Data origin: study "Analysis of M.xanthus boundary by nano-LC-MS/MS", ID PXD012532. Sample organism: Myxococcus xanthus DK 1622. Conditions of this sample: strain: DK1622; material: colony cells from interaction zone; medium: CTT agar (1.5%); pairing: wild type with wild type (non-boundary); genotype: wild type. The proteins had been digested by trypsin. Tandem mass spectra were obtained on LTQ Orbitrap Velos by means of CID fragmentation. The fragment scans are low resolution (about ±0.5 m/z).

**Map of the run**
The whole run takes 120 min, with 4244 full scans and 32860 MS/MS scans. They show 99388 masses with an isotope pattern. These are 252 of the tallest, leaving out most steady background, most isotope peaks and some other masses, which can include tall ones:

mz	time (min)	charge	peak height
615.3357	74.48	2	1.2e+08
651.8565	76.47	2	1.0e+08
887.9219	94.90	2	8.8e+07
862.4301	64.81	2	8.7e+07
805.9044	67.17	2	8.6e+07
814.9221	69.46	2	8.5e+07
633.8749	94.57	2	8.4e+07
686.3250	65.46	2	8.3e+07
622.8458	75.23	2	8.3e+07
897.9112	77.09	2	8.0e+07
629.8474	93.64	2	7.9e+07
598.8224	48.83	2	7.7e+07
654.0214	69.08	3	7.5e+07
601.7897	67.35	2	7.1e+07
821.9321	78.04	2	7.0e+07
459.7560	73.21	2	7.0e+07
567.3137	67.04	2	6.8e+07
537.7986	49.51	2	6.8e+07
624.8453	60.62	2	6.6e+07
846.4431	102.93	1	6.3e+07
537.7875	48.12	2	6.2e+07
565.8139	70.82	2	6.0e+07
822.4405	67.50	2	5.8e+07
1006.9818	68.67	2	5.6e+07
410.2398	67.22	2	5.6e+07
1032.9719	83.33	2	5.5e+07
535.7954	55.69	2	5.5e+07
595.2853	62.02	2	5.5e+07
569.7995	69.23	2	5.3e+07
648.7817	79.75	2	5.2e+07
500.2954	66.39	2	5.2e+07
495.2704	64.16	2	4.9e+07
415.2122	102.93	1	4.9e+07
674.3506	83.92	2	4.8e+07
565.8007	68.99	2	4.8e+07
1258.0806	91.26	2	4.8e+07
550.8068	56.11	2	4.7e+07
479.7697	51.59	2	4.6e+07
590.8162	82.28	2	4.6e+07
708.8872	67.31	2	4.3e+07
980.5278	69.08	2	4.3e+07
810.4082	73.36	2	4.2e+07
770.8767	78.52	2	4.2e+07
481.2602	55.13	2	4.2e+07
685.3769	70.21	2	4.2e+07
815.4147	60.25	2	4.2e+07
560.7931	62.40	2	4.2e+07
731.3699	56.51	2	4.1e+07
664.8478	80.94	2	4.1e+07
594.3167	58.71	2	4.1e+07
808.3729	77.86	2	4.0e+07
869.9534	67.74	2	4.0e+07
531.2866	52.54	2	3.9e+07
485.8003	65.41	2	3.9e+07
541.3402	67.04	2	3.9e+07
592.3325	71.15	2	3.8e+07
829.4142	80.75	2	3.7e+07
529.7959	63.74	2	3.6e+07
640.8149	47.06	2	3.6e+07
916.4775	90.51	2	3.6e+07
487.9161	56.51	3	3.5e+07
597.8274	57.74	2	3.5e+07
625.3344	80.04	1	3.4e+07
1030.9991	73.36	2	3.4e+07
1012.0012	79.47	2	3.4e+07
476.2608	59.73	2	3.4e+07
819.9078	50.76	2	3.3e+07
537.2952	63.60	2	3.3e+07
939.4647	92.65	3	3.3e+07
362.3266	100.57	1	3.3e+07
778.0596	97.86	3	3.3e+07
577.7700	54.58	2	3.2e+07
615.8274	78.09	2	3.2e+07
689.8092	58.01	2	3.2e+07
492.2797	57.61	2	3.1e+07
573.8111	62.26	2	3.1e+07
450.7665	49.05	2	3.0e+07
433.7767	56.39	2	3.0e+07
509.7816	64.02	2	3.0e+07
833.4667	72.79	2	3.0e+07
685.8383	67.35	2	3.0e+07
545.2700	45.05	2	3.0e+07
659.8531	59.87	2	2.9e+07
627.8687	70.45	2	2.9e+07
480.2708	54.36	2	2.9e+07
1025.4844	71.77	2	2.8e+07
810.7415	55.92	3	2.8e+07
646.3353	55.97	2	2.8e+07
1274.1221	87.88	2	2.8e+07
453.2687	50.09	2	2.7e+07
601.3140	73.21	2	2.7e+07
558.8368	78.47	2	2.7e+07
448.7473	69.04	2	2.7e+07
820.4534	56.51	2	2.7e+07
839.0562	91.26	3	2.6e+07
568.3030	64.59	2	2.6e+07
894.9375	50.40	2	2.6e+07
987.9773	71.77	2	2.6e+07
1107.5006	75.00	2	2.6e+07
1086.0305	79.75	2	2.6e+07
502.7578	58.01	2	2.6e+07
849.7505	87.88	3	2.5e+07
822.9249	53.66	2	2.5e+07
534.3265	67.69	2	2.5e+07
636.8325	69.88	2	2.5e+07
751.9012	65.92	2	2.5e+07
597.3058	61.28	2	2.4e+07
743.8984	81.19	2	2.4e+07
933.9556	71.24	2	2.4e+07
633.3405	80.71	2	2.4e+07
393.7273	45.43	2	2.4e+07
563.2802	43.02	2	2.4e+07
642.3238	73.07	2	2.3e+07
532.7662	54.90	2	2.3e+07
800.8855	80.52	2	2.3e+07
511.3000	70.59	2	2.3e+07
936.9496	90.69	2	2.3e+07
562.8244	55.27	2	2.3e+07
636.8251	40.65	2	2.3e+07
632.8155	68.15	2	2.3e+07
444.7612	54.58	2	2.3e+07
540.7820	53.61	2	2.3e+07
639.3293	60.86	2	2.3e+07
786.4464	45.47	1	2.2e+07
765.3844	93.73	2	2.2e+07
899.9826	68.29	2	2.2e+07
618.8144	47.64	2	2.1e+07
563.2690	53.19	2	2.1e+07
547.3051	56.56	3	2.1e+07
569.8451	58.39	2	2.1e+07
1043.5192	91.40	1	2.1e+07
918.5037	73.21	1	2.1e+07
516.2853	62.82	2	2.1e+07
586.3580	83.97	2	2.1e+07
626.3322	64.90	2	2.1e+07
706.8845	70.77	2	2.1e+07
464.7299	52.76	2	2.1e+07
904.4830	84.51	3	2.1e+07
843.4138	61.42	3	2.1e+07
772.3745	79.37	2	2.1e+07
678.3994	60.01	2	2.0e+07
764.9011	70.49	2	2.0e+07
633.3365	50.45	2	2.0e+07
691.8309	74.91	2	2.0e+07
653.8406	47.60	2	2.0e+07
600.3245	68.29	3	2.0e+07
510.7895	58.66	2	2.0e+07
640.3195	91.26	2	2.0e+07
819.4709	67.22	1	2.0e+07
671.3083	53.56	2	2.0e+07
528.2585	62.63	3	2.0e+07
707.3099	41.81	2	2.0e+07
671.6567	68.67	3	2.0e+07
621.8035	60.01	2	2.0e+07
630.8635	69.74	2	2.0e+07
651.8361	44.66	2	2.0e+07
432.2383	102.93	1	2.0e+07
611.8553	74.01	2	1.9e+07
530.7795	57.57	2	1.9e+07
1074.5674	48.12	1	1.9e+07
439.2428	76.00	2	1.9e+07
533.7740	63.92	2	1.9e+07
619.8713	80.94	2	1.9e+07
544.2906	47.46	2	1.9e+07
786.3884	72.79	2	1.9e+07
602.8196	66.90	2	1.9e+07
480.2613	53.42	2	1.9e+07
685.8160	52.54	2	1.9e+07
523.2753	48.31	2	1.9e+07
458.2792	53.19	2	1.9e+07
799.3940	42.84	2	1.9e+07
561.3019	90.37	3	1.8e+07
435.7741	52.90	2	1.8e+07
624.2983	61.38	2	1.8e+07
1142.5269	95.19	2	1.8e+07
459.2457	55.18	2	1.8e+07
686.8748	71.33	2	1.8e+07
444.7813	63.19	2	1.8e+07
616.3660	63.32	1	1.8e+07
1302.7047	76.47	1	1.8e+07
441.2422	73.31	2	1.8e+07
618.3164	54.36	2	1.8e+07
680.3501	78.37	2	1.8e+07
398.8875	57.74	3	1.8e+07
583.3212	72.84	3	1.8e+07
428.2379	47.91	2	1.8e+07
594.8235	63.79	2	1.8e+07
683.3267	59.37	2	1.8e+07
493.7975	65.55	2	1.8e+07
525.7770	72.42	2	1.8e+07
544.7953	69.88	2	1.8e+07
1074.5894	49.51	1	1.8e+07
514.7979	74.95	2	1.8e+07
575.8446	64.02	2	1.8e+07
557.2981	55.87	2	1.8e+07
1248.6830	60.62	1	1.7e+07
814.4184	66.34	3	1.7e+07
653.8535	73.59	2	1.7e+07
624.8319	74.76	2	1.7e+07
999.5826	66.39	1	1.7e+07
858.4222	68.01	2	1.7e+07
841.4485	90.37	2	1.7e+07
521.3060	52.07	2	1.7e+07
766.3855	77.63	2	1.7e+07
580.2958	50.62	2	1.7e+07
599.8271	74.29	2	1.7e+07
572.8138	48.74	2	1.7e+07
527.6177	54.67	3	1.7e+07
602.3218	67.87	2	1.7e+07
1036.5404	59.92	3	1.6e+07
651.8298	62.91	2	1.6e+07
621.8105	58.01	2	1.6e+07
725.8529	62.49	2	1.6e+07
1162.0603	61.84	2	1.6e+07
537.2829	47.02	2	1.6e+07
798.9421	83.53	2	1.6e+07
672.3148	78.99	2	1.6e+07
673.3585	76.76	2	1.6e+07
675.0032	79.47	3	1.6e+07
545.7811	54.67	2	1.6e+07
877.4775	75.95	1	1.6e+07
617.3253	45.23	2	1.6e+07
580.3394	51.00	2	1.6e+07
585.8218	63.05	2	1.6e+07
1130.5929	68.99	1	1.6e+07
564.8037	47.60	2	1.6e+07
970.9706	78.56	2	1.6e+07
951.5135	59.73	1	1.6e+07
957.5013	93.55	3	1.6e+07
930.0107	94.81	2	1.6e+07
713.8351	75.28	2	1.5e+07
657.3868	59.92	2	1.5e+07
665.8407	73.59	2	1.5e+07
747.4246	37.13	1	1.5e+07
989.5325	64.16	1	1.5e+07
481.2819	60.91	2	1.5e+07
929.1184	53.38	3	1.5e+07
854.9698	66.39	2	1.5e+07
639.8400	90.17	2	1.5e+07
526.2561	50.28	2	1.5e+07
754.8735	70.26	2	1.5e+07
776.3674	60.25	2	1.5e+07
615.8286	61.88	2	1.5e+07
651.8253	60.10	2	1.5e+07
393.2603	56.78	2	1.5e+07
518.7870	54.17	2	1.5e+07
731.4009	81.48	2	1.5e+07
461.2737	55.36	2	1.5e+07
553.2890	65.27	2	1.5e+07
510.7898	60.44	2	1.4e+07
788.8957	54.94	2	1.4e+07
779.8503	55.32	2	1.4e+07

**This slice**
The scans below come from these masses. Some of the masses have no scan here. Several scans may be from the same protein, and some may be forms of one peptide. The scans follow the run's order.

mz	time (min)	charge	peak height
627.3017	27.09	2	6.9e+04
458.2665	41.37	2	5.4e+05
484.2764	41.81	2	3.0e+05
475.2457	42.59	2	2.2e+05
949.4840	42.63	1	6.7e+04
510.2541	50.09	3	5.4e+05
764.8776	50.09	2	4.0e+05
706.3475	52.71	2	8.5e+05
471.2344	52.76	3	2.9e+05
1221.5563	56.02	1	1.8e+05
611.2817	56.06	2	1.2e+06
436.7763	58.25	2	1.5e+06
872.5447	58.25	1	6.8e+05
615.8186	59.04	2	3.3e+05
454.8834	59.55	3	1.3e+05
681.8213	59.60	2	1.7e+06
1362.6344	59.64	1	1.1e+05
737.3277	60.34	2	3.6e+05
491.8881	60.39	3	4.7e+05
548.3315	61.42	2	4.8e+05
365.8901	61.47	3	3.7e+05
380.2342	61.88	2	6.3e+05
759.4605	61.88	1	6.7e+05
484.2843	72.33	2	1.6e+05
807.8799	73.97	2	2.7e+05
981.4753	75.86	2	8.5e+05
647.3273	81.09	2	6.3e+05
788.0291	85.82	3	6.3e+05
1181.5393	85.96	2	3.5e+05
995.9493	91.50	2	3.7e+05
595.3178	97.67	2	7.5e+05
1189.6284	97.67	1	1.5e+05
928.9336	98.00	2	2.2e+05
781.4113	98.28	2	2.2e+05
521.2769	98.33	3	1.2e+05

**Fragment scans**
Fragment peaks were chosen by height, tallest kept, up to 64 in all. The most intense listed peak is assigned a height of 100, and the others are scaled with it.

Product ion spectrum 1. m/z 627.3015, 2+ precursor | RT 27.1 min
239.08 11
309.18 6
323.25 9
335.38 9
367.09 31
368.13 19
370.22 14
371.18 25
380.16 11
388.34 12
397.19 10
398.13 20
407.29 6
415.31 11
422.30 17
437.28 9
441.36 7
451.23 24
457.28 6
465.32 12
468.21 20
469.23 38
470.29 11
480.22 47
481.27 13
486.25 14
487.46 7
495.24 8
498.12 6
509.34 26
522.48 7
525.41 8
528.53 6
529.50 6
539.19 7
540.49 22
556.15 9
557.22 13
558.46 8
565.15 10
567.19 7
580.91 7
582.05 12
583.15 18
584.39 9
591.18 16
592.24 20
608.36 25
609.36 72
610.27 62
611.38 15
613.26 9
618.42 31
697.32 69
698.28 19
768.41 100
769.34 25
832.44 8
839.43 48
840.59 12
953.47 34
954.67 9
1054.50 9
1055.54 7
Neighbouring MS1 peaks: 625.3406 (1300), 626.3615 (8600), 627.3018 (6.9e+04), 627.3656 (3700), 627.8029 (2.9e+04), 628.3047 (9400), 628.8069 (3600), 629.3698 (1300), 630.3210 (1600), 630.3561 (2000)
Peak labels:
* 422.30 = y4
* 509.34 = y5
* 697.32 = y7
* 768.41 = y8
* 839.43 = y9
* 953.47 = y10
* 1054.50 = y11
* 415.31 = b5
* 486.25 = b6
* 557.22 = b7
* 832.44 = b10
* 397.19 = b5-H2O
* 398.13 = b5-NH3
* 468.21 = b6-H2O
* 469.23 = b6-NH3
* 539.19 = b7-H2O
* 618.42 = precursor-H2O^2
* 470.29 = b6-NH3 13C
* 698.28 = y7 13C
* 769.34 = y8 13C
* 840.59 = y9 13C
* 954.67 = y10 13C
* 1055.54 = y11 13C
Sequence: AGATNAASTSSSTK
Reliability: 99%
Alternatives: none close

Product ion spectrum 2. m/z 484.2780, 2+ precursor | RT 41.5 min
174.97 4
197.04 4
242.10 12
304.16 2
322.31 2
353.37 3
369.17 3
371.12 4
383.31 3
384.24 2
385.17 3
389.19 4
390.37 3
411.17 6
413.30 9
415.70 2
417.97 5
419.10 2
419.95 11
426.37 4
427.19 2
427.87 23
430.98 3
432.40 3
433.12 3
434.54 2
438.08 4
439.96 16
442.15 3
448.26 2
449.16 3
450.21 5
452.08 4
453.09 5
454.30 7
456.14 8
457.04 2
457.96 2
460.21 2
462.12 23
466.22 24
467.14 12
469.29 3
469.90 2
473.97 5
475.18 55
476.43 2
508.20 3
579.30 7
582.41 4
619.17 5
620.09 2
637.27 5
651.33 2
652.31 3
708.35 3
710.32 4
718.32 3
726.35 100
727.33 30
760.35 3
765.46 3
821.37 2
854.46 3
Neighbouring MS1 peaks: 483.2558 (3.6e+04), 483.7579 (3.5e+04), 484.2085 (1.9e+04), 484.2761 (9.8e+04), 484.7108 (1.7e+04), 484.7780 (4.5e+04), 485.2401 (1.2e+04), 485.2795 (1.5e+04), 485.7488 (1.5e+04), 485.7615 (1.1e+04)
Peak labels:
* 450.21 = y4
* 579.30 = y5
* 726.35 = y6
* 854.46 = y7
* 427.87 = y7^2
* 242.10 = b2
* 389.19 = b3
* 821.37 = b7
* 708.35 = y6-H2O
* 371.12 = b3-H2O
* 475.18 = precursor-H2O^2
* 727.33 = y6 13C
Sequence: IKFETTTK
Reliability: 99%
Alternatives: none close

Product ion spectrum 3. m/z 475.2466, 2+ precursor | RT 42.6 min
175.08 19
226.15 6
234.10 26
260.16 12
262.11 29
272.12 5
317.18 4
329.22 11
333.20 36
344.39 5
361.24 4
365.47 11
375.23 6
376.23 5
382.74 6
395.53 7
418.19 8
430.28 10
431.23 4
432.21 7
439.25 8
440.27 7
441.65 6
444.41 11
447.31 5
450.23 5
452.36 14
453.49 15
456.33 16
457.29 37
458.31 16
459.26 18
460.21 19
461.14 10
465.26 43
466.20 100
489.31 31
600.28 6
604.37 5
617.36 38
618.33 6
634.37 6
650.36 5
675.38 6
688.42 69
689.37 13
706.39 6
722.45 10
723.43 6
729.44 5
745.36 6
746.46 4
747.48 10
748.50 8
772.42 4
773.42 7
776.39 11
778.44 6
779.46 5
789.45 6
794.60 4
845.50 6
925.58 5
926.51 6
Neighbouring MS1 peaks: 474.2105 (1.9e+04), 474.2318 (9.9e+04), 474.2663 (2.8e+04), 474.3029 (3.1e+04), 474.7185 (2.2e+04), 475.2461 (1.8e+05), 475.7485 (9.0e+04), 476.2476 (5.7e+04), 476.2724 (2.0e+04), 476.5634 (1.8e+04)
Peak labels:
* 175.08 = y1
* 432.21 = y4
* 489.31 = y5
* 617.36 = y6
* 688.42 = y7
* 418.19 = y8^2
* 234.10 = a2
* 262.11 = b2 or y2
* 333.20 = y3 or b3
* 466.20 = precursor-H2O^2
* 618.33 = y6 13C
* 689.37 = y7 13C
Sequence: NFAQGVASR
Reliability: 99%
Alternatives: none close

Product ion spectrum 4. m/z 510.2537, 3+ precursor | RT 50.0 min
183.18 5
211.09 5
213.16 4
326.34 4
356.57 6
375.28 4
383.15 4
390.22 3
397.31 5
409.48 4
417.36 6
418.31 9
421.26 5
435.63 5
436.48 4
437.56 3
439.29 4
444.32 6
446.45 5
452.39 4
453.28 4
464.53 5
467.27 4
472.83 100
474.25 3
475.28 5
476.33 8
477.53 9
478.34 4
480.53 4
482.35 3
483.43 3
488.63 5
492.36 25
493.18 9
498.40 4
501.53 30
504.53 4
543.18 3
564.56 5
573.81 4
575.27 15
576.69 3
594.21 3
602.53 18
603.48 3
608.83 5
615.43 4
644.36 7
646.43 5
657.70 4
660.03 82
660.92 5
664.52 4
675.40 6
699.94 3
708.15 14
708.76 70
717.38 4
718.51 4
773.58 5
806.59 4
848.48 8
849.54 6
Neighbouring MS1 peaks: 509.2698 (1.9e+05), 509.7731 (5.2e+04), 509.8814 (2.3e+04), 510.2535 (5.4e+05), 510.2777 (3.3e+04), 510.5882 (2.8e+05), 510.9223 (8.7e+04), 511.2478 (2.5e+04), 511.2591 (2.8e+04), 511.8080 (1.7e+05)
Peak labels:
* 390.22 = y3
* 575.27 = y5
* 492.36 = y9^2
* 602.53 = y11^2
* 660.03 = y12^2
* 708.76 = y13^2
* 472.83 = y13^3
* 211.09 = b2
* 477.53 = b9^2
* 183.18 = a2
Sequence: LPDGYLSAHANQSR
Reliability: 99%
Alternatives: none close

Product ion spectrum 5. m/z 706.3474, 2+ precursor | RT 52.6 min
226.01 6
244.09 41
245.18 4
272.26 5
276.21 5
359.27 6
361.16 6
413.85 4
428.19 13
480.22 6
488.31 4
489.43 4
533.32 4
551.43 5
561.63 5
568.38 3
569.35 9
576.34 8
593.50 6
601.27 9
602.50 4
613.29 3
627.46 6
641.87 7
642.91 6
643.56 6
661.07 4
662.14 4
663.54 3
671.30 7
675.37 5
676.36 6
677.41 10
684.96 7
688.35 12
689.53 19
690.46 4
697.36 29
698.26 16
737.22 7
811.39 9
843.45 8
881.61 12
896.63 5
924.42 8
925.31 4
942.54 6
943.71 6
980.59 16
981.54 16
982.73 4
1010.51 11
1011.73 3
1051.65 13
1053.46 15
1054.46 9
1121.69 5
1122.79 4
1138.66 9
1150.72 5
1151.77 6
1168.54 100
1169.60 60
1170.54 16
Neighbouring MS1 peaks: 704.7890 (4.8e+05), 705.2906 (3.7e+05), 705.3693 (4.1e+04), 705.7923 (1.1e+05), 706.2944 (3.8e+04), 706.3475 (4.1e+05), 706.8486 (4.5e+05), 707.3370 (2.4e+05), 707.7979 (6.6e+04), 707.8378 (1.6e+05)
Peak labels:
* 244.09 = y2
* 359.27 = y3
* 488.31 = y4
* 601.27 = y5
* 843.45 = y7
* 980.59 = y8
* 1051.65 = y9
* 627.46 = y11^2
* 361.16 = b4
* 569.35 = b6
* 811.39 = b8
* 924.42 = b9
* 1053.46 = b10
* 1168.54 = b11
* 272.26 = b3-H2O
* 925.31 = b9 13C
* 1054.46 = b10 13C
* 1169.60 = b11 13C
Sequence: ASMAAHELLEDPK
Reliability: 99%
Alternatives: none close

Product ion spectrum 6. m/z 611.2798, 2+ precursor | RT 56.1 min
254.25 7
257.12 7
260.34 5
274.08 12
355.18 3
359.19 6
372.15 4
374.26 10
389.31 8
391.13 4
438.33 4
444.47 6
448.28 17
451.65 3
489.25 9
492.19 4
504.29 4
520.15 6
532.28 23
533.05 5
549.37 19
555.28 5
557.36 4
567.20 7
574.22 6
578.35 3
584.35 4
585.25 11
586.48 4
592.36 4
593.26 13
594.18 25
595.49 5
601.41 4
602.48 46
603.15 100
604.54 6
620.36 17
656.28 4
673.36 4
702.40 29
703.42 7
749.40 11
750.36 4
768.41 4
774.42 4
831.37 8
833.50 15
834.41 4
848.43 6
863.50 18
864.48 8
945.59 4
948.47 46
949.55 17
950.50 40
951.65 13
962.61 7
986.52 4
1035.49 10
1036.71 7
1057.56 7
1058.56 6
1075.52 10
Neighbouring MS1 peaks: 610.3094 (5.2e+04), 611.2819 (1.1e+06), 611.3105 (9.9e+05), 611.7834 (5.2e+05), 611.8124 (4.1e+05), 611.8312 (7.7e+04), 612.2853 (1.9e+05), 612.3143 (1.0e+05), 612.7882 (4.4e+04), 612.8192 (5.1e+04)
Peak labels:
* 374.26 = y3
* 489.25 = y4
* 702.40 = y6
* 833.50 = y7
* 948.47 = y8
* 1035.49 = y9
* 274.08 = b2
* 389.31 = b3
* 520.15 = b4
* 848.43 = b7
* 1075.52 = b9
* 585.25 = y5-H2O
* 831.37 = b7-NH3
* 1057.56 = b9-H2O
* 492.19 = a4
* 602.48 = precursor-H2O^2
* 703.42 = y6 13C
* 834.41 = y7 13C
* 949.55 = y8 13C
Sequence: WSDMVNDVQK
Reliability: 99%
Alternatives: none close

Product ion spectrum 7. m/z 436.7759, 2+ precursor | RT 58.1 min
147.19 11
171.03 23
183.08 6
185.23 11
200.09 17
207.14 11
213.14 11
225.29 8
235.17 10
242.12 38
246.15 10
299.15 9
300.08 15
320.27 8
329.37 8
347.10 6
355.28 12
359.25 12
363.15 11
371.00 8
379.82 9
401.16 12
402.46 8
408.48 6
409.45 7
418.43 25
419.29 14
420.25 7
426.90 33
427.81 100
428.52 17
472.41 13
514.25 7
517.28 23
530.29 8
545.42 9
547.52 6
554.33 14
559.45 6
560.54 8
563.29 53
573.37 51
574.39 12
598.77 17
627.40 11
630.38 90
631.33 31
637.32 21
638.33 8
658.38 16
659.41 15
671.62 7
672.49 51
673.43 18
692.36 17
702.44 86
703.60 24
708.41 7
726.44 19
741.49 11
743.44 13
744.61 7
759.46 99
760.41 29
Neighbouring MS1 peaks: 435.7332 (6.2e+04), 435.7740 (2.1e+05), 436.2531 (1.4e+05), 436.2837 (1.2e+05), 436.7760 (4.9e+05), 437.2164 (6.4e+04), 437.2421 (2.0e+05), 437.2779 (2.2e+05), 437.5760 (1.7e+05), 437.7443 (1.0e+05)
Peak labels:
* 147.19 = y1
* 246.15 = y2
* 359.25 = y3
* 472.41 = y4
* 573.37 = y5
* 702.44 = y6
* 759.46 = y7
* 171.03 = b2
* 300.08 = b3
* 401.16 = b4
* 514.25 = b5
* 627.40 = b6
* 726.44 = b7
* 708.41 = b7-H2O
* 427.81 = precursor-H2O^2
* 574.39 = y5 13C
* 703.60 = y6 13C
* 760.41 = y7 13C
Sequence: LGETLLVK
Reliability: 99%
Alternatives: none close

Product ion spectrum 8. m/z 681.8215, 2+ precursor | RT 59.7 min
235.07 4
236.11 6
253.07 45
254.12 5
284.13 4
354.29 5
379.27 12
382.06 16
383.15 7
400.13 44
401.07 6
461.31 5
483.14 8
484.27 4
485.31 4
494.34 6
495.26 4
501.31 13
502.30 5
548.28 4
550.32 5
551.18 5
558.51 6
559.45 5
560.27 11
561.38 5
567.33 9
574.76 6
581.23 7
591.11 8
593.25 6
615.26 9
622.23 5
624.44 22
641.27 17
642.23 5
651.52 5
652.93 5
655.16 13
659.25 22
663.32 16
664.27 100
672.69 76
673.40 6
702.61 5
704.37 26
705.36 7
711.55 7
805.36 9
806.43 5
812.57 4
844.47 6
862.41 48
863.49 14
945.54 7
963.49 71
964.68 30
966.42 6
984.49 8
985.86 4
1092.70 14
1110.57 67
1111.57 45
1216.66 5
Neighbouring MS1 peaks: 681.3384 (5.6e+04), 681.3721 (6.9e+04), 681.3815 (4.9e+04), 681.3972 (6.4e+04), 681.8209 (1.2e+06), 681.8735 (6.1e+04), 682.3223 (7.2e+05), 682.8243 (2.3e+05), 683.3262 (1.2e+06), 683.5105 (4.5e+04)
Peak labels:
* 379.27 = y3
* 494.34 = y4
* 704.37 = y6
* 805.36 = y7
* 862.41 = y8
* 963.49 = y9
* 1110.57 = y10
* 624.44 = y11^2
* 253.07 = b2
* 400.13 = b3
* 501.31 = b4
* 659.25 = b6
* 984.49 = b9
* 1216.66 = b11
* 844.47 = y8-H2O
* 945.54 = y9-H2O
* 615.26 = y11-H2O^2
* 235.07 = b2-H2O
* 382.06 = b3-H2O
* 483.14 = b4-H2O
* 641.27 = b6-H2O
* 966.42 = b9-H2O
* 672.69 = precursor-H2O^2
* 401.07 = b3 13C
* 502.30 = b4 13C
* 642.23 = b6-H2O 13C
* 705.36 = y6 13C
* 806.43 = y7 13C
* 863.49 = y8 13C
* 964.68 = y9 13C
* 1111.57 = y10 13C
Sequence: DHFTGTPLDMTK
Reliability: 99%
Alternatives: none close

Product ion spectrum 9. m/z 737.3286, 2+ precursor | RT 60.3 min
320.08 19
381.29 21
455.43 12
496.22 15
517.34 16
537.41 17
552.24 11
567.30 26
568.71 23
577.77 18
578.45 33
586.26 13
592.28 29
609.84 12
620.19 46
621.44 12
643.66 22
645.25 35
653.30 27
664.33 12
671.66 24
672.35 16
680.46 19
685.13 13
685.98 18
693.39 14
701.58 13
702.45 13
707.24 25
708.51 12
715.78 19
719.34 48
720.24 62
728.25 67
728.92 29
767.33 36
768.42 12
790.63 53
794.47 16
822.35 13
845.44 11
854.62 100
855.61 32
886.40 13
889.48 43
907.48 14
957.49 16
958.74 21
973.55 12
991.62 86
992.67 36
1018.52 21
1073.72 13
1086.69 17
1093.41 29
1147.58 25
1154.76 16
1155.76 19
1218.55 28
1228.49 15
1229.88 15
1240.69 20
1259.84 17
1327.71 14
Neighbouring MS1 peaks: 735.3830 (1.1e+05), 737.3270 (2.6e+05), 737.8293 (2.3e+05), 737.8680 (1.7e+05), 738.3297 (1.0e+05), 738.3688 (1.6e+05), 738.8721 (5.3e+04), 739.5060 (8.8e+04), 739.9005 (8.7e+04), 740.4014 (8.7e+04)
Peak labels:
* 381.29 = y3
* 567.30 = y5
* 680.46 = y6
* 767.33 = y7
* 854.62 = y8
* 991.62 = y9
* 496.22 = y9^2
* 1154.76 = y10
* 577.77 = y10^2
* 320.08 = b3
* 620.19 = b5
* 707.24 = b6
* 794.47 = b7
* 907.48 = b8
* 1093.41 = b10
* 1240.69 = b11
* 1327.71 = b12
* 973.55 = y9-H2O
* 592.28 = a5
* 728.25 = precursor-H2O^2
* 768.42 = y7 13C
* 855.61 = y8 13C
* 992.67 = y9 13C
Sequence: MGMYHSSLGEFSK
Reliability: 99%
Alternatives: none close

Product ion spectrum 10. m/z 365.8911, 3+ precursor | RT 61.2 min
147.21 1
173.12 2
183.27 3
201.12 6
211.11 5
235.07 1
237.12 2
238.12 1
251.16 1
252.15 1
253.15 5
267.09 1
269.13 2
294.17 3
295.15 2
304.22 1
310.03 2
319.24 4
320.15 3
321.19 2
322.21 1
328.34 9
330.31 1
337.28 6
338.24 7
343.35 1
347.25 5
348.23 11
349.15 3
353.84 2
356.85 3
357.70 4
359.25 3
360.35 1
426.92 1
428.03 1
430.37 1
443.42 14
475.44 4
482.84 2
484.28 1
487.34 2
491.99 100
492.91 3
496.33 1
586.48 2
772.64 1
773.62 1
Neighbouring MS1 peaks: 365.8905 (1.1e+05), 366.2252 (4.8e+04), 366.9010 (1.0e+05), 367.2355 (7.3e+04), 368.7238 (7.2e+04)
Peak labels:
* 359.25 = y3
* 443.42 = y7^2
* 491.99 = y8^2
* 328.34 = y8^3
* 211.11 = b2
* 475.44 = b8^2
* 183.27 = a2
Sequence: LPLWVKPDK
Reliability: 99%
Alternatives: none close

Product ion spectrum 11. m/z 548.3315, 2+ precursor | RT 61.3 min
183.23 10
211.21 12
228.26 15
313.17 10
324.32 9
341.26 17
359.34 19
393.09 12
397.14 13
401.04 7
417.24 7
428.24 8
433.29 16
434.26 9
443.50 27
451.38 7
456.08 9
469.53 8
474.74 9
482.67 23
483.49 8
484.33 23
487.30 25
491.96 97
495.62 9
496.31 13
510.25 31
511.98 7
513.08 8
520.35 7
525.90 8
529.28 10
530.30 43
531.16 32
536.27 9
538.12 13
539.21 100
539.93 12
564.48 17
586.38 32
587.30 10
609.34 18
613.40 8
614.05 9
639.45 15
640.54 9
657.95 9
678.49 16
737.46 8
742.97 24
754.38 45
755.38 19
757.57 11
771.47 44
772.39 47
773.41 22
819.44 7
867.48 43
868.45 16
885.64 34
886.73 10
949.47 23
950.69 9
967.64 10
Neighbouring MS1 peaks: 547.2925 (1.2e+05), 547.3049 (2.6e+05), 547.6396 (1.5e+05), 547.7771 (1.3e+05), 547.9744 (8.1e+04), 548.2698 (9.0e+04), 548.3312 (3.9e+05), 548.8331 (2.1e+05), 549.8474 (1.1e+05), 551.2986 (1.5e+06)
Same neutral mass as scan 10, at another charge and at about the same time. The peaks in common include scan 10's b2, y7^2 and y8^2.
Peak labels:
* 487.30 = y4
* 586.38 = y5
* 772.39 = y6
* 885.64 = y7
* 443.50 = y7^2
* 491.96 = y8^2
* 211.21 = b2
* 324.32 = b3
* 510.25 = b4
* 609.34 = b5
* 737.46 = b6
* 949.47 = b8
* 183.23 = a2
* 539.21 = precursor-H2O^2
* 587.30 = y5 13C
* 773.41 = y6 13C
* 886.73 = y7 13C
Sequence: LPLWVKPDK
Reliability: 99%
Alternatives: none close

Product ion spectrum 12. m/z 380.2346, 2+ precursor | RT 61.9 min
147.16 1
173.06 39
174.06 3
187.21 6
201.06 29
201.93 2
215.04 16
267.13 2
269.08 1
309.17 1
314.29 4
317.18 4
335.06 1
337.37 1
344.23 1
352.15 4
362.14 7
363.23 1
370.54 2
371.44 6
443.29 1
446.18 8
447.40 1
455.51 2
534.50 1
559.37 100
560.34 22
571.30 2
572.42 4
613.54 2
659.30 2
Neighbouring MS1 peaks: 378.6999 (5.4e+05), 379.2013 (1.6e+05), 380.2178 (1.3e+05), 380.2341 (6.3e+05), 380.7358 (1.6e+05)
Peak labels:
* 317.18 = y3
* 446.18 = y4
* 559.37 = y5
* 201.06 = b2
* 314.29 = b3
* 173.06 = a2
* 371.44 = precursor-H2O^2
* 560.34 = y5 13C
Sequence: SLLEGLK
Reliability: 95%
Alternatives: none close

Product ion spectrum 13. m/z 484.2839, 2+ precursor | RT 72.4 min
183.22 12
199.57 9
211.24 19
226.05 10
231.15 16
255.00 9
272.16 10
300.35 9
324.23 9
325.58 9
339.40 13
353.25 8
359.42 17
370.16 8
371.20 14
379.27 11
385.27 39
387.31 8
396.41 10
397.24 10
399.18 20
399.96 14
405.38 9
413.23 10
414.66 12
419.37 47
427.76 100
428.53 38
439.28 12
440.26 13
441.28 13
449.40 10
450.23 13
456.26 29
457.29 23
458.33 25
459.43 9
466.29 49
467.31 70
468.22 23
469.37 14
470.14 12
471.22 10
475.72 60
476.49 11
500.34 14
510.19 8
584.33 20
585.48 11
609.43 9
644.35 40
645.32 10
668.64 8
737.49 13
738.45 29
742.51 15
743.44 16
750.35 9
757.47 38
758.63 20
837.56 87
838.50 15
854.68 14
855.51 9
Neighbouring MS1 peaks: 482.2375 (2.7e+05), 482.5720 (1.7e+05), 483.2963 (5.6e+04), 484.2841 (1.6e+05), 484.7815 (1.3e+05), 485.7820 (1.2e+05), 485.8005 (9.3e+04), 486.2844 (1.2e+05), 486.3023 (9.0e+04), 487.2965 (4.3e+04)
Relative to scan 11, the neutral mass is about 128.10 Da lighter. Shared peaks include that scan's b2, b3, b4, b5 and b6. Shifted by that mass, divided by the ion's charge: scan 11's y5 to 458.33 (y4 here), y6 to 644.35 (y5 here), y7 to 757.47 (y6 here), y7^2 to 379.27 (y6^2 here), y8^2 to 427.76 (y7^2 here).
Peak labels:
* 231.15 = y2
* 458.33 = y4
* 644.35 = y5
* 757.47 = y6
* 379.27 = y6^2
* 854.68 = y7
* 427.76 = y7^2
* 211.24 = b2
* 324.23 = b3
* 510.19 = b4
* 609.43 = b5
* 737.49 = b6
* 441.28 = y4-NH3
* 370.16 = y6-H2O^2
* 837.56 = y7-NH3
* 183.22 = a2
* 475.72 = precursor-H2O^2
* 459.43 = y4 13C
* 645.32 = y5 13C
* 758.63 = y6 13C
* 838.50 = y7-NH3 13C
* 855.51 = y7 13C
Sequence: LPLWVKPD
Reliability: 99%
Alternatives: none close

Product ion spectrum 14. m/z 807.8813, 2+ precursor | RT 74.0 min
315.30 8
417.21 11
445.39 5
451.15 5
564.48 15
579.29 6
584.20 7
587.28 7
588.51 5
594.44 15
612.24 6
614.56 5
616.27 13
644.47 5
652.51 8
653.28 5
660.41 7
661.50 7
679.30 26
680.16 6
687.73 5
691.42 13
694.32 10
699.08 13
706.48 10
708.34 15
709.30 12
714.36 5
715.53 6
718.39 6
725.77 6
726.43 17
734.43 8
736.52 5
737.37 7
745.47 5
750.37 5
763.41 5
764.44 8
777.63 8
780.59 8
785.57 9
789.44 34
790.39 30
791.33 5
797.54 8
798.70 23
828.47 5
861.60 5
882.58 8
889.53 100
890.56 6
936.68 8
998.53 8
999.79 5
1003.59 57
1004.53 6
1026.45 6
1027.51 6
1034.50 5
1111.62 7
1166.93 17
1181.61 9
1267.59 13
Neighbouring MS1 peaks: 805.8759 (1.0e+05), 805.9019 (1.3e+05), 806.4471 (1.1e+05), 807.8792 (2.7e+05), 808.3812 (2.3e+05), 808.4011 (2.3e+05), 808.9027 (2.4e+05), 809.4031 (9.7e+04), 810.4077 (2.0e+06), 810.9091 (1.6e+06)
Peak labels:
* 417.21 = y4
* 564.48 = y5
* 679.30 = y6
* 889.53 = y8
* 445.39 = y8^2
* 1003.59 = y9
* 1166.93 = y10
* 1267.59 = y11
* 699.08 = y12^2
* 734.43 = y13^2
* 612.24 = b5
* 726.43 = b6
* 936.68 = b8
* 594.44 = b5-H2O
* 708.34 = b6-H2O
* 1034.50 = b9-NH3
* 1181.61 = b10-NH3
* 680.16 = y6 13C
* 890.56 = y8 13C
* 1004.53 = y9 13C
Sequence: FAETYNPIDFGGQR
Reliability: 99%
Alternatives: none close

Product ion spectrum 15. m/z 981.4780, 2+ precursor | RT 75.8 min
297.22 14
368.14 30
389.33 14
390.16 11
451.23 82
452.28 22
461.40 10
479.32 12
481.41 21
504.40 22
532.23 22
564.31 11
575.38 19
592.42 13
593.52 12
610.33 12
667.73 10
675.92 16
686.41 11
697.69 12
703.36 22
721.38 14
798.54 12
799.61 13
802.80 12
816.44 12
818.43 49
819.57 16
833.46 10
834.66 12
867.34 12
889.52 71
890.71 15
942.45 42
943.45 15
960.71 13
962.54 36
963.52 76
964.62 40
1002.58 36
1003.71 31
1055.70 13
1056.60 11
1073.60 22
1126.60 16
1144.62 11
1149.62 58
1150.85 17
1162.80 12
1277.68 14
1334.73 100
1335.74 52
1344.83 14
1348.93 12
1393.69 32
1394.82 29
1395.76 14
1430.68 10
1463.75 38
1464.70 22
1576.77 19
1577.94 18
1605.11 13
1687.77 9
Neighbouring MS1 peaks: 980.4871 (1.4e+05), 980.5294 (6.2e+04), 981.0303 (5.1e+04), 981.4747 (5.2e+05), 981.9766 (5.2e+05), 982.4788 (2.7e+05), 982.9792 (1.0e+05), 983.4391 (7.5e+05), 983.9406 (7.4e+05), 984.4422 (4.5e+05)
Peak labels:
* 389.33 = y3
* 504.40 = y4
* 575.38 = y5
* 703.36 = y6
* 818.43 = y7
* 889.52 = y8
* 1002.58 = y9
* 1149.62 = y10
* 1277.68 = y11
* 1334.73 = y12
* 1463.75 = y13
* 1576.77 = y14
* 1073.60 = b10
* 1144.62 = b11
* 686.41 = y6-NH3
* 297.22 = b3-H2O
* 368.14 = b4-H2O
* 481.41 = b5-H2O
* 610.33 = b6-H2O
* 942.45 = b9-H2O
* 1126.60 = b11-H2O
* 819.57 = y7 13C
* 890.71 = y8 13C
* 1335.74 = y12 13C
* 1464.70 = y13 13C
* 1577.94 = y14 13C
Sequence: EQGALEGQFLADQADIEK
Reliability: 99%
Alternatives: none close

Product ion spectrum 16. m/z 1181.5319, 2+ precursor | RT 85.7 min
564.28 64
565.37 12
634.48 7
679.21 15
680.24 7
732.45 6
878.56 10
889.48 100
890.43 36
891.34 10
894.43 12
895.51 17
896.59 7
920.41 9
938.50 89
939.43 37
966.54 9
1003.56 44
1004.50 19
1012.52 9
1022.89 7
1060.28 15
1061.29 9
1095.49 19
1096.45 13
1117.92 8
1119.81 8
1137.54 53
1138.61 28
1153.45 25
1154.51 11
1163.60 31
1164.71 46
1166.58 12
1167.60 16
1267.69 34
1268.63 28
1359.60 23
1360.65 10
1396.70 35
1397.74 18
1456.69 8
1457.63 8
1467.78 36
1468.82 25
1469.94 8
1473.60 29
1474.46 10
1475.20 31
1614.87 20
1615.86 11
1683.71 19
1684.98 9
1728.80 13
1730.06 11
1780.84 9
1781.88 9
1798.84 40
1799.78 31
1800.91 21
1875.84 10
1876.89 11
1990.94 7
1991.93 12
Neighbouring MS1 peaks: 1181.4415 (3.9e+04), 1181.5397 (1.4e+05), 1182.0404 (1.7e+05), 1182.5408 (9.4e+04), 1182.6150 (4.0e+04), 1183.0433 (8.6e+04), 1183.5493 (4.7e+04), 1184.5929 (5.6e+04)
Against scan 14, this peptide measures about 747.30 Da heavier. Shared peaks include that scan's y5, y6, y8, y9, y10 and y11. Moved by the same mass: scan 14's b5 to 1359.60 (b12 here), b6 to 1473.60 (b13 here), b8 to 1683.71 (b15 here).
Peak labels:
* 564.28 = y5
* 679.21 = y6
* 889.48 = y8
* 1003.56 = y9
* 1166.58 = y10
* 1267.69 = y11
* 1396.70 = y12
* 1467.78 = y13
* 1614.87 = y14
* 1728.80 = y15
* 1875.84 = y16
* 1990.94 = y17
* 1060.28 = y18^2
* 895.51 = b8
* 966.54 = b9
* 1095.49 = b10
* 1359.60 = b12
* 1473.60 = b13
* 1683.71 = b15
* 1798.84 = b16
* 878.56 = b8-NH3
* 1456.69 = b13-NH3
* 1780.84 = b16-H2O
* 938.50 = y16^2 or a9
* 565.37 = y5 13C
* 680.24 = y6 13C
* 890.43 = y8 13C
* 896.59 = b8 13C
* 1004.50 = y9 13C
* 1096.45 = b10 13C
* 1268.63 = y11 13C
* 1360.65 = b12 13C
* 1397.74 = y12 13C
* 1457.63 = b13-NH3 13C
* 1468.82 = y13 13C
* 1474.46 = b13 13C
* 1615.86 = y14 13C
* 1781.88 = b16-H2O 13C
* 1799.78 = b16 13C
* 1876.89 = y16 13C
Sequence: GADKDFNFAETYNPIDFGGQR
Reliability: 99%
Alternatives: none close

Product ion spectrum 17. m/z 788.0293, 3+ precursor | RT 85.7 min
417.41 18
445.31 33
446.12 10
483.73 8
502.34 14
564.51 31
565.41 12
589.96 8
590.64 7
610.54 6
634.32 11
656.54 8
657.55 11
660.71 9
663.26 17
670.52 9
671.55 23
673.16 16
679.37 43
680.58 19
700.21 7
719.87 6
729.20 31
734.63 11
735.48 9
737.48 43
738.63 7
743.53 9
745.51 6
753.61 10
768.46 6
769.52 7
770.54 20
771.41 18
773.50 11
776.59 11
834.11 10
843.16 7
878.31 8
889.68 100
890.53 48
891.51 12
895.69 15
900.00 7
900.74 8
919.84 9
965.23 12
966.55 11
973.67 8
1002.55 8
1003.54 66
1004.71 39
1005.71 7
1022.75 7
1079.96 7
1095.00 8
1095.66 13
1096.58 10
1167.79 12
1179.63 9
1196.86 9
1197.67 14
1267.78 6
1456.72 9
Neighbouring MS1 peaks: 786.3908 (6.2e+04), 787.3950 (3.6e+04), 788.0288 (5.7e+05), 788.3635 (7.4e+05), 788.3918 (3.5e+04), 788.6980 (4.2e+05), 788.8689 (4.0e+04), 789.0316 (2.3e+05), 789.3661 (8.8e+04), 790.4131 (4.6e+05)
Same neutral mass as scan 16, in a different charge state and at about the same time. Recurring here: scan 16's b8, b9, b10, y5, y6, y8, y9 and y11.
Peak labels:
* 417.41 = y4
* 564.51 = y5
* 679.37 = y6
* 889.68 = y8
* 445.31 = y8^2
* 1003.54 = y9
* 502.34 = y9^2
* 1267.78 = y11
* 734.63 = y13^2
* 769.52 = y20^3
* 895.69 = b8
* 966.55 = b9
* 483.73 = b9^2
* 1095.66 = b10
* 1196.86 = b11
* 737.48 = b13^2
* 900.00 = b16^2
* 973.67 = b17^2
* 589.96 = b11-H2O^2
* 671.55 = b12-H2O^2
* 634.32 = b6 or y11^2
* 565.41 = y5 13C
* 890.53 = y8 13C
* 1004.71 = y9 13C
* 1096.58 = b10 13C
Sequence: GADKDFNFAETYNPIDFGGQR
Reliability: 99%
Alternatives: none close

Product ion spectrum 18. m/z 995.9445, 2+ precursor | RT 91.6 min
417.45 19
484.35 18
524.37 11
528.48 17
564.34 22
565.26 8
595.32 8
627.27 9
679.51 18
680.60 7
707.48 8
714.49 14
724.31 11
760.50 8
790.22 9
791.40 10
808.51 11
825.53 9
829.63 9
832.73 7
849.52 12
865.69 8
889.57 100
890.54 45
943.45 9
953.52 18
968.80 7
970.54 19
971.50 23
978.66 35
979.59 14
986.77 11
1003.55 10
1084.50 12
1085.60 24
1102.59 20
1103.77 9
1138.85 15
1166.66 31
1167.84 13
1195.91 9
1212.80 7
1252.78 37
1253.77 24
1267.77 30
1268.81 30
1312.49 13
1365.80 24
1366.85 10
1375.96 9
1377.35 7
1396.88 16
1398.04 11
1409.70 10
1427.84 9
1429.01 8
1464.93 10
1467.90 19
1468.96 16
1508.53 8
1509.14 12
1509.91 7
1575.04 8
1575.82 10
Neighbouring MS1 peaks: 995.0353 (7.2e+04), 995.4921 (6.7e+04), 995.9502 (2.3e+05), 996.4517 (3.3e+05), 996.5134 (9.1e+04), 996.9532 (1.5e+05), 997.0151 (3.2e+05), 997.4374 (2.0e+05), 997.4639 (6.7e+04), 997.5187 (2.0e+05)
Against scan 16, the neutral mass is about 371.17 Da lighter. Shared peaks include that scan's y5, y6, y8, y9, y10, y11, y12 and y13. Moved by the same mass: scan 16's b8 to 524.37 (b4 here), b9 to 595.32 (b5 here), b10 to 724.31 (b6 here), b13 to 1102.59 (b9 here), b16 to 1427.84 (b12 here).
Peak labels:
* 417.45 = y4
* 564.34 = y5
* 679.51 = y6
* 889.57 = y8
* 1003.55 = y9
* 1166.66 = y10
* 1267.77 = y11
* 1396.88 = y12
* 1467.90 = y13
* 524.37 = b4
* 595.32 = b5
* 724.31 = b6
* 825.53 = b7
* 1102.59 = b9
* 1427.84 = b12
* 707.48 = b6-NH3
* 808.51 = b7-NH3
* 970.54 = b8-H2O
* 971.50 = b8-NH3
* 1084.50 = b9-H2O
* 1085.60 = b9-NH3
* 1409.70 = b12-H2O
* 565.26 = y5 13C
* 680.60 = y6 13C
* 890.54 = y8 13C
* 1103.77 = b9 13C
* 1167.84 = y10 13C
* 1398.04 = y12 13C
* 1429.01 = b12 13C
* 1468.96 = y13 13C
Sequence: DFNFAETYNPIDFGGQR
Reliability: 99%
Alternatives: none close

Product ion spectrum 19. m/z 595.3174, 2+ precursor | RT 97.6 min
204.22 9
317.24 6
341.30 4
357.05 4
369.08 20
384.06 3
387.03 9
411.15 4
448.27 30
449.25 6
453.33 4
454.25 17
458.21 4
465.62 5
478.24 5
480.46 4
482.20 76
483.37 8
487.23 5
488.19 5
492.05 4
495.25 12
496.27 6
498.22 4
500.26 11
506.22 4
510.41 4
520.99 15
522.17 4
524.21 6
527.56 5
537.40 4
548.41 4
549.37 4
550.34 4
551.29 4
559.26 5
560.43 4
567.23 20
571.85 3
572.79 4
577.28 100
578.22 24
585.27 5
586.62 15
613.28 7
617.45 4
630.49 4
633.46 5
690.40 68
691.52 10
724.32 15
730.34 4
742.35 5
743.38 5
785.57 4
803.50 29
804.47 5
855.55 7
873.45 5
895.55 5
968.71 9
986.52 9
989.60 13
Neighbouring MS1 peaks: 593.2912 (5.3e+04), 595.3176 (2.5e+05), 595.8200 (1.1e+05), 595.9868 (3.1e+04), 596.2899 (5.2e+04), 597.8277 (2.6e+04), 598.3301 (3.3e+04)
Peak labels:
* 204.22 = y2
* 317.24 = y3
* 448.27 = y4
* 577.28 = y5
* 690.40 = y6
* 803.50 = y7
* 989.60 = y8
* 495.25 = y8^2
* 387.03 = b3
* 500.26 = b4
* 613.28 = b5
* 742.35 = b6
* 873.45 = b7
* 986.52 = b8
* 559.26 = y5-H2O
* 369.08 = b3-H2O
* 482.20 = b4-H2O
* 724.32 = b6-H2O
* 586.62 = precursor-H2O^2
* 449.25 = y4 13C
* 483.37 = b4-H2O 13C
* 578.22 = y5 13C
* 691.52 = y6 13C
* 804.47 = y7 13C
Sequence: EAWLLEMIGK
Reliability: 99%
Alternatives: none close

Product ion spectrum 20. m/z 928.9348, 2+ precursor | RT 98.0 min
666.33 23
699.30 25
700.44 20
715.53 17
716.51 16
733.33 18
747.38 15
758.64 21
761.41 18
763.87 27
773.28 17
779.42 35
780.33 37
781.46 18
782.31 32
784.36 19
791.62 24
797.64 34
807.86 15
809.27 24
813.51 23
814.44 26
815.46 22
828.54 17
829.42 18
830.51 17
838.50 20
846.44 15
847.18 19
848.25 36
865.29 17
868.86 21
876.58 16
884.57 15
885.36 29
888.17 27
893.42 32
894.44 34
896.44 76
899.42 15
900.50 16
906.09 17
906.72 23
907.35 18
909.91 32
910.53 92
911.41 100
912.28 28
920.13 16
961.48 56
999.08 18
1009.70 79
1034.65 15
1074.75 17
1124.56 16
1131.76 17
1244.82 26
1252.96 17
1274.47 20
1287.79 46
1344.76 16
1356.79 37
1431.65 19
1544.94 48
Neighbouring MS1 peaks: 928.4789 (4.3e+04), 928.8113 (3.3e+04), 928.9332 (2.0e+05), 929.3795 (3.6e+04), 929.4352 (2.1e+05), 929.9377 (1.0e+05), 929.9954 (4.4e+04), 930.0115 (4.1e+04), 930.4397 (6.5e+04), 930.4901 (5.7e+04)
Peak labels:
* 733.33 = y6
* 848.25 = y7
* 961.48 = y8
* 1074.75 = y9
* 1131.76 = y10
* 1356.79 = y13
* 896.44 = b9
* 1009.70 = b10
* 1124.56 = b11
* 1287.79 = b12
* 1344.76 = b13
* 1431.65 = b14
* 1544.94 = b15
* 715.53 = y6-H2O
* 920.13 = precursor-H2O^2
Sequence: EELEGPAGIIDYGSLMY
Reliability: 99%
Alternatives: none close

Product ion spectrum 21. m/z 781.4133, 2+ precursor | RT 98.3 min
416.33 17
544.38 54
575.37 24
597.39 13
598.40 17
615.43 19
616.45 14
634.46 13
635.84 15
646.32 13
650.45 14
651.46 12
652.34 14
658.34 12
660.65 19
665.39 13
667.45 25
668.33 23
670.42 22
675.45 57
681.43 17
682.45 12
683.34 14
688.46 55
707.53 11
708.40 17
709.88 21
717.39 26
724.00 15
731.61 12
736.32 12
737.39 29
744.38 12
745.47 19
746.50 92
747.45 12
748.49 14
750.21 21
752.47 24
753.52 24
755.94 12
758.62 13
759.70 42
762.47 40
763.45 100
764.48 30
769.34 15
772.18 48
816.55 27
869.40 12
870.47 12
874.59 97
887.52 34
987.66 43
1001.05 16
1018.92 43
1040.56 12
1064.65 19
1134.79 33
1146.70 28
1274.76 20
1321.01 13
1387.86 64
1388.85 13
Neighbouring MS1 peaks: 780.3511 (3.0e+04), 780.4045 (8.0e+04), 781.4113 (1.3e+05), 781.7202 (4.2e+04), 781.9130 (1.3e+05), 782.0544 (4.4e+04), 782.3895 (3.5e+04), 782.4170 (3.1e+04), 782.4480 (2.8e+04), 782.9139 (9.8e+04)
Peak labels:
* 416.33 = y3
* 544.38 = y4
* 675.45 = y5
* 746.50 = y6
* 874.59 = y7
* 987.66 = y8
* 1134.79 = y9
* 575.37 = b6
* 688.46 = b7
* 816.55 = b8
* 887.52 = b9
* 1146.70 = b11
* 1274.76 = b12
* 1387.86 = b13
* 670.42 = b7-H2O
* 870.47 = b9-NH3
* 772.18 = precursor-H2O^2
* 747.45 = y6 13C
* 1388.85 = b13 13C
Sequence: GAIGEFIQAMQQIR
Reliability: 99%
Alternatives: none close

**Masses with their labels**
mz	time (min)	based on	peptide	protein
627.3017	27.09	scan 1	AGATNAASTSSSTK	frzCD
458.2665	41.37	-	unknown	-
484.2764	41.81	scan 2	IKFETTTK	Tetratricopeptide repeat protein (Q1D9B3)
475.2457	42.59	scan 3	NFAQGVASR	Dipeptidase (Q1CY13)
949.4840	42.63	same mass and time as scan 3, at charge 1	NFAQGVASR	Dipeptidase (Q1CY13)
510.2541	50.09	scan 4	LPDGYLSAHANQSR	Dipeptidase (Q1CY13)
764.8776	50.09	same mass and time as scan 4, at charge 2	LPDGYLSAHANQSR	Dipeptidase (Q1CY13)
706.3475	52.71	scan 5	ASMAAHELLEDPK	Tetratricopeptide repeat protein (Q1D9B3)
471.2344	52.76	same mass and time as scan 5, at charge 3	ASMAAHELLEDPK	Tetratricopeptide repeat protein (Q1D9B3)
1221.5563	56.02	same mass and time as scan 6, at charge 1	WSDMVNDVQK	Dipeptidase (Q1CY13)
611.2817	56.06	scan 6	WSDMVNDVQK	Dipeptidase (Q1CY13)
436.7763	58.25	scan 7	LGETLLVK	Dipeptidase (Q1CY13)
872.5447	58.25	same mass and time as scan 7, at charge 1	LGETLLVK	Dipeptidase (Q1CY13)
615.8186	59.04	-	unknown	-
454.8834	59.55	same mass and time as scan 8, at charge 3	DHFTGTPLDMTK	Dipeptidase (Q1CY13)
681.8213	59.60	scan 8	DHFTGTPLDMTK	Dipeptidase (Q1CY13)
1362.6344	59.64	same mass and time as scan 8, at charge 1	DHFTGTPLDMTK	Dipeptidase (Q1CY13)
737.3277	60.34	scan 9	MGMYHSSLGEFSK	Tetratricopeptide repeat protein (Q1D9B3)
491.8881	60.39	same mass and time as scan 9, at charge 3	MGMYHSSLGEFSK	Tetratricopeptide repeat protein (Q1D9B3)
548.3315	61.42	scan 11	LPLWVKPDK	Dipeptidase (Q1CY13)
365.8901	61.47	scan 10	LPLWVKPDK	Dipeptidase (Q1CY13)
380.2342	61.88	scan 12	SLLEGLK	Tetratricopeptide repeat protein (Q1D9B3)
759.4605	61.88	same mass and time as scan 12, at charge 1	SLLEGLK	Tetratricopeptide repeat protein (Q1D9B3)
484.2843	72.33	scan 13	LPLWVKPD	Dipeptidase (Q1CY13)
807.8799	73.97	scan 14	FAETYNPIDFGGQR	Dipeptidase (Q1CY13)
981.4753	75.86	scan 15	EQGALEGQFLADQADIEK	Dipeptidase (Q1CY13)
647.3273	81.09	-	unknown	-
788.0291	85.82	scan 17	GADKDFNFAETYNPIDFGGQR	Dipeptidase (Q1CY13)
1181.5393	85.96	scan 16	GADKDFNFAETYNPIDFGGQR	Dipeptidase (Q1CY13)
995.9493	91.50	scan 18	DFNFAETYNPIDFGGQR	Dipeptidase (Q1CY13)
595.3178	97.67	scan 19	EAWLLEMIGK	Dipeptidase (Q1CY13)
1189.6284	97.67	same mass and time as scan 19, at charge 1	EAWLLEMIGK	Dipeptidase (Q1CY13)
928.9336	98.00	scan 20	EELEGPAGIIDYGSLMY	Dipeptidase (Q1CY13)
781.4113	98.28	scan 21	GAIGEFIQAMQQIR	frzCD
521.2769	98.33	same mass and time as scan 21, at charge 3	GAIGEFIQAMQQIR	frzCD

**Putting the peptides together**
- Scans 1 and 21: 2 peptides of Frizzy aggregation protein FrzCD (frzCD, P43500). These scans cover residues 24-37 and 213-226 of its 417 residues.
- Scans 2, 5, 9 and 12: 4 peptides of Tetratricopeptide repeat protein (MXAN_2541, Q1D9B3). These scans cover residues 161-173, 192-204, 553-559 and 594-601 of its 673 residues.
- Scans 3, 4, 6, 7, 8, 10, 11, 13, 14, 15, 16, 17, 18, 19 and 20: 13 peptides of Dipeptidase (MXAN_6589, Q1CY13). These scans cover residues 113-129, 168-177, 191-204, 234-254, 287-295, 308-319, 400-408, 431-458 and 493-500 of its 567 residues.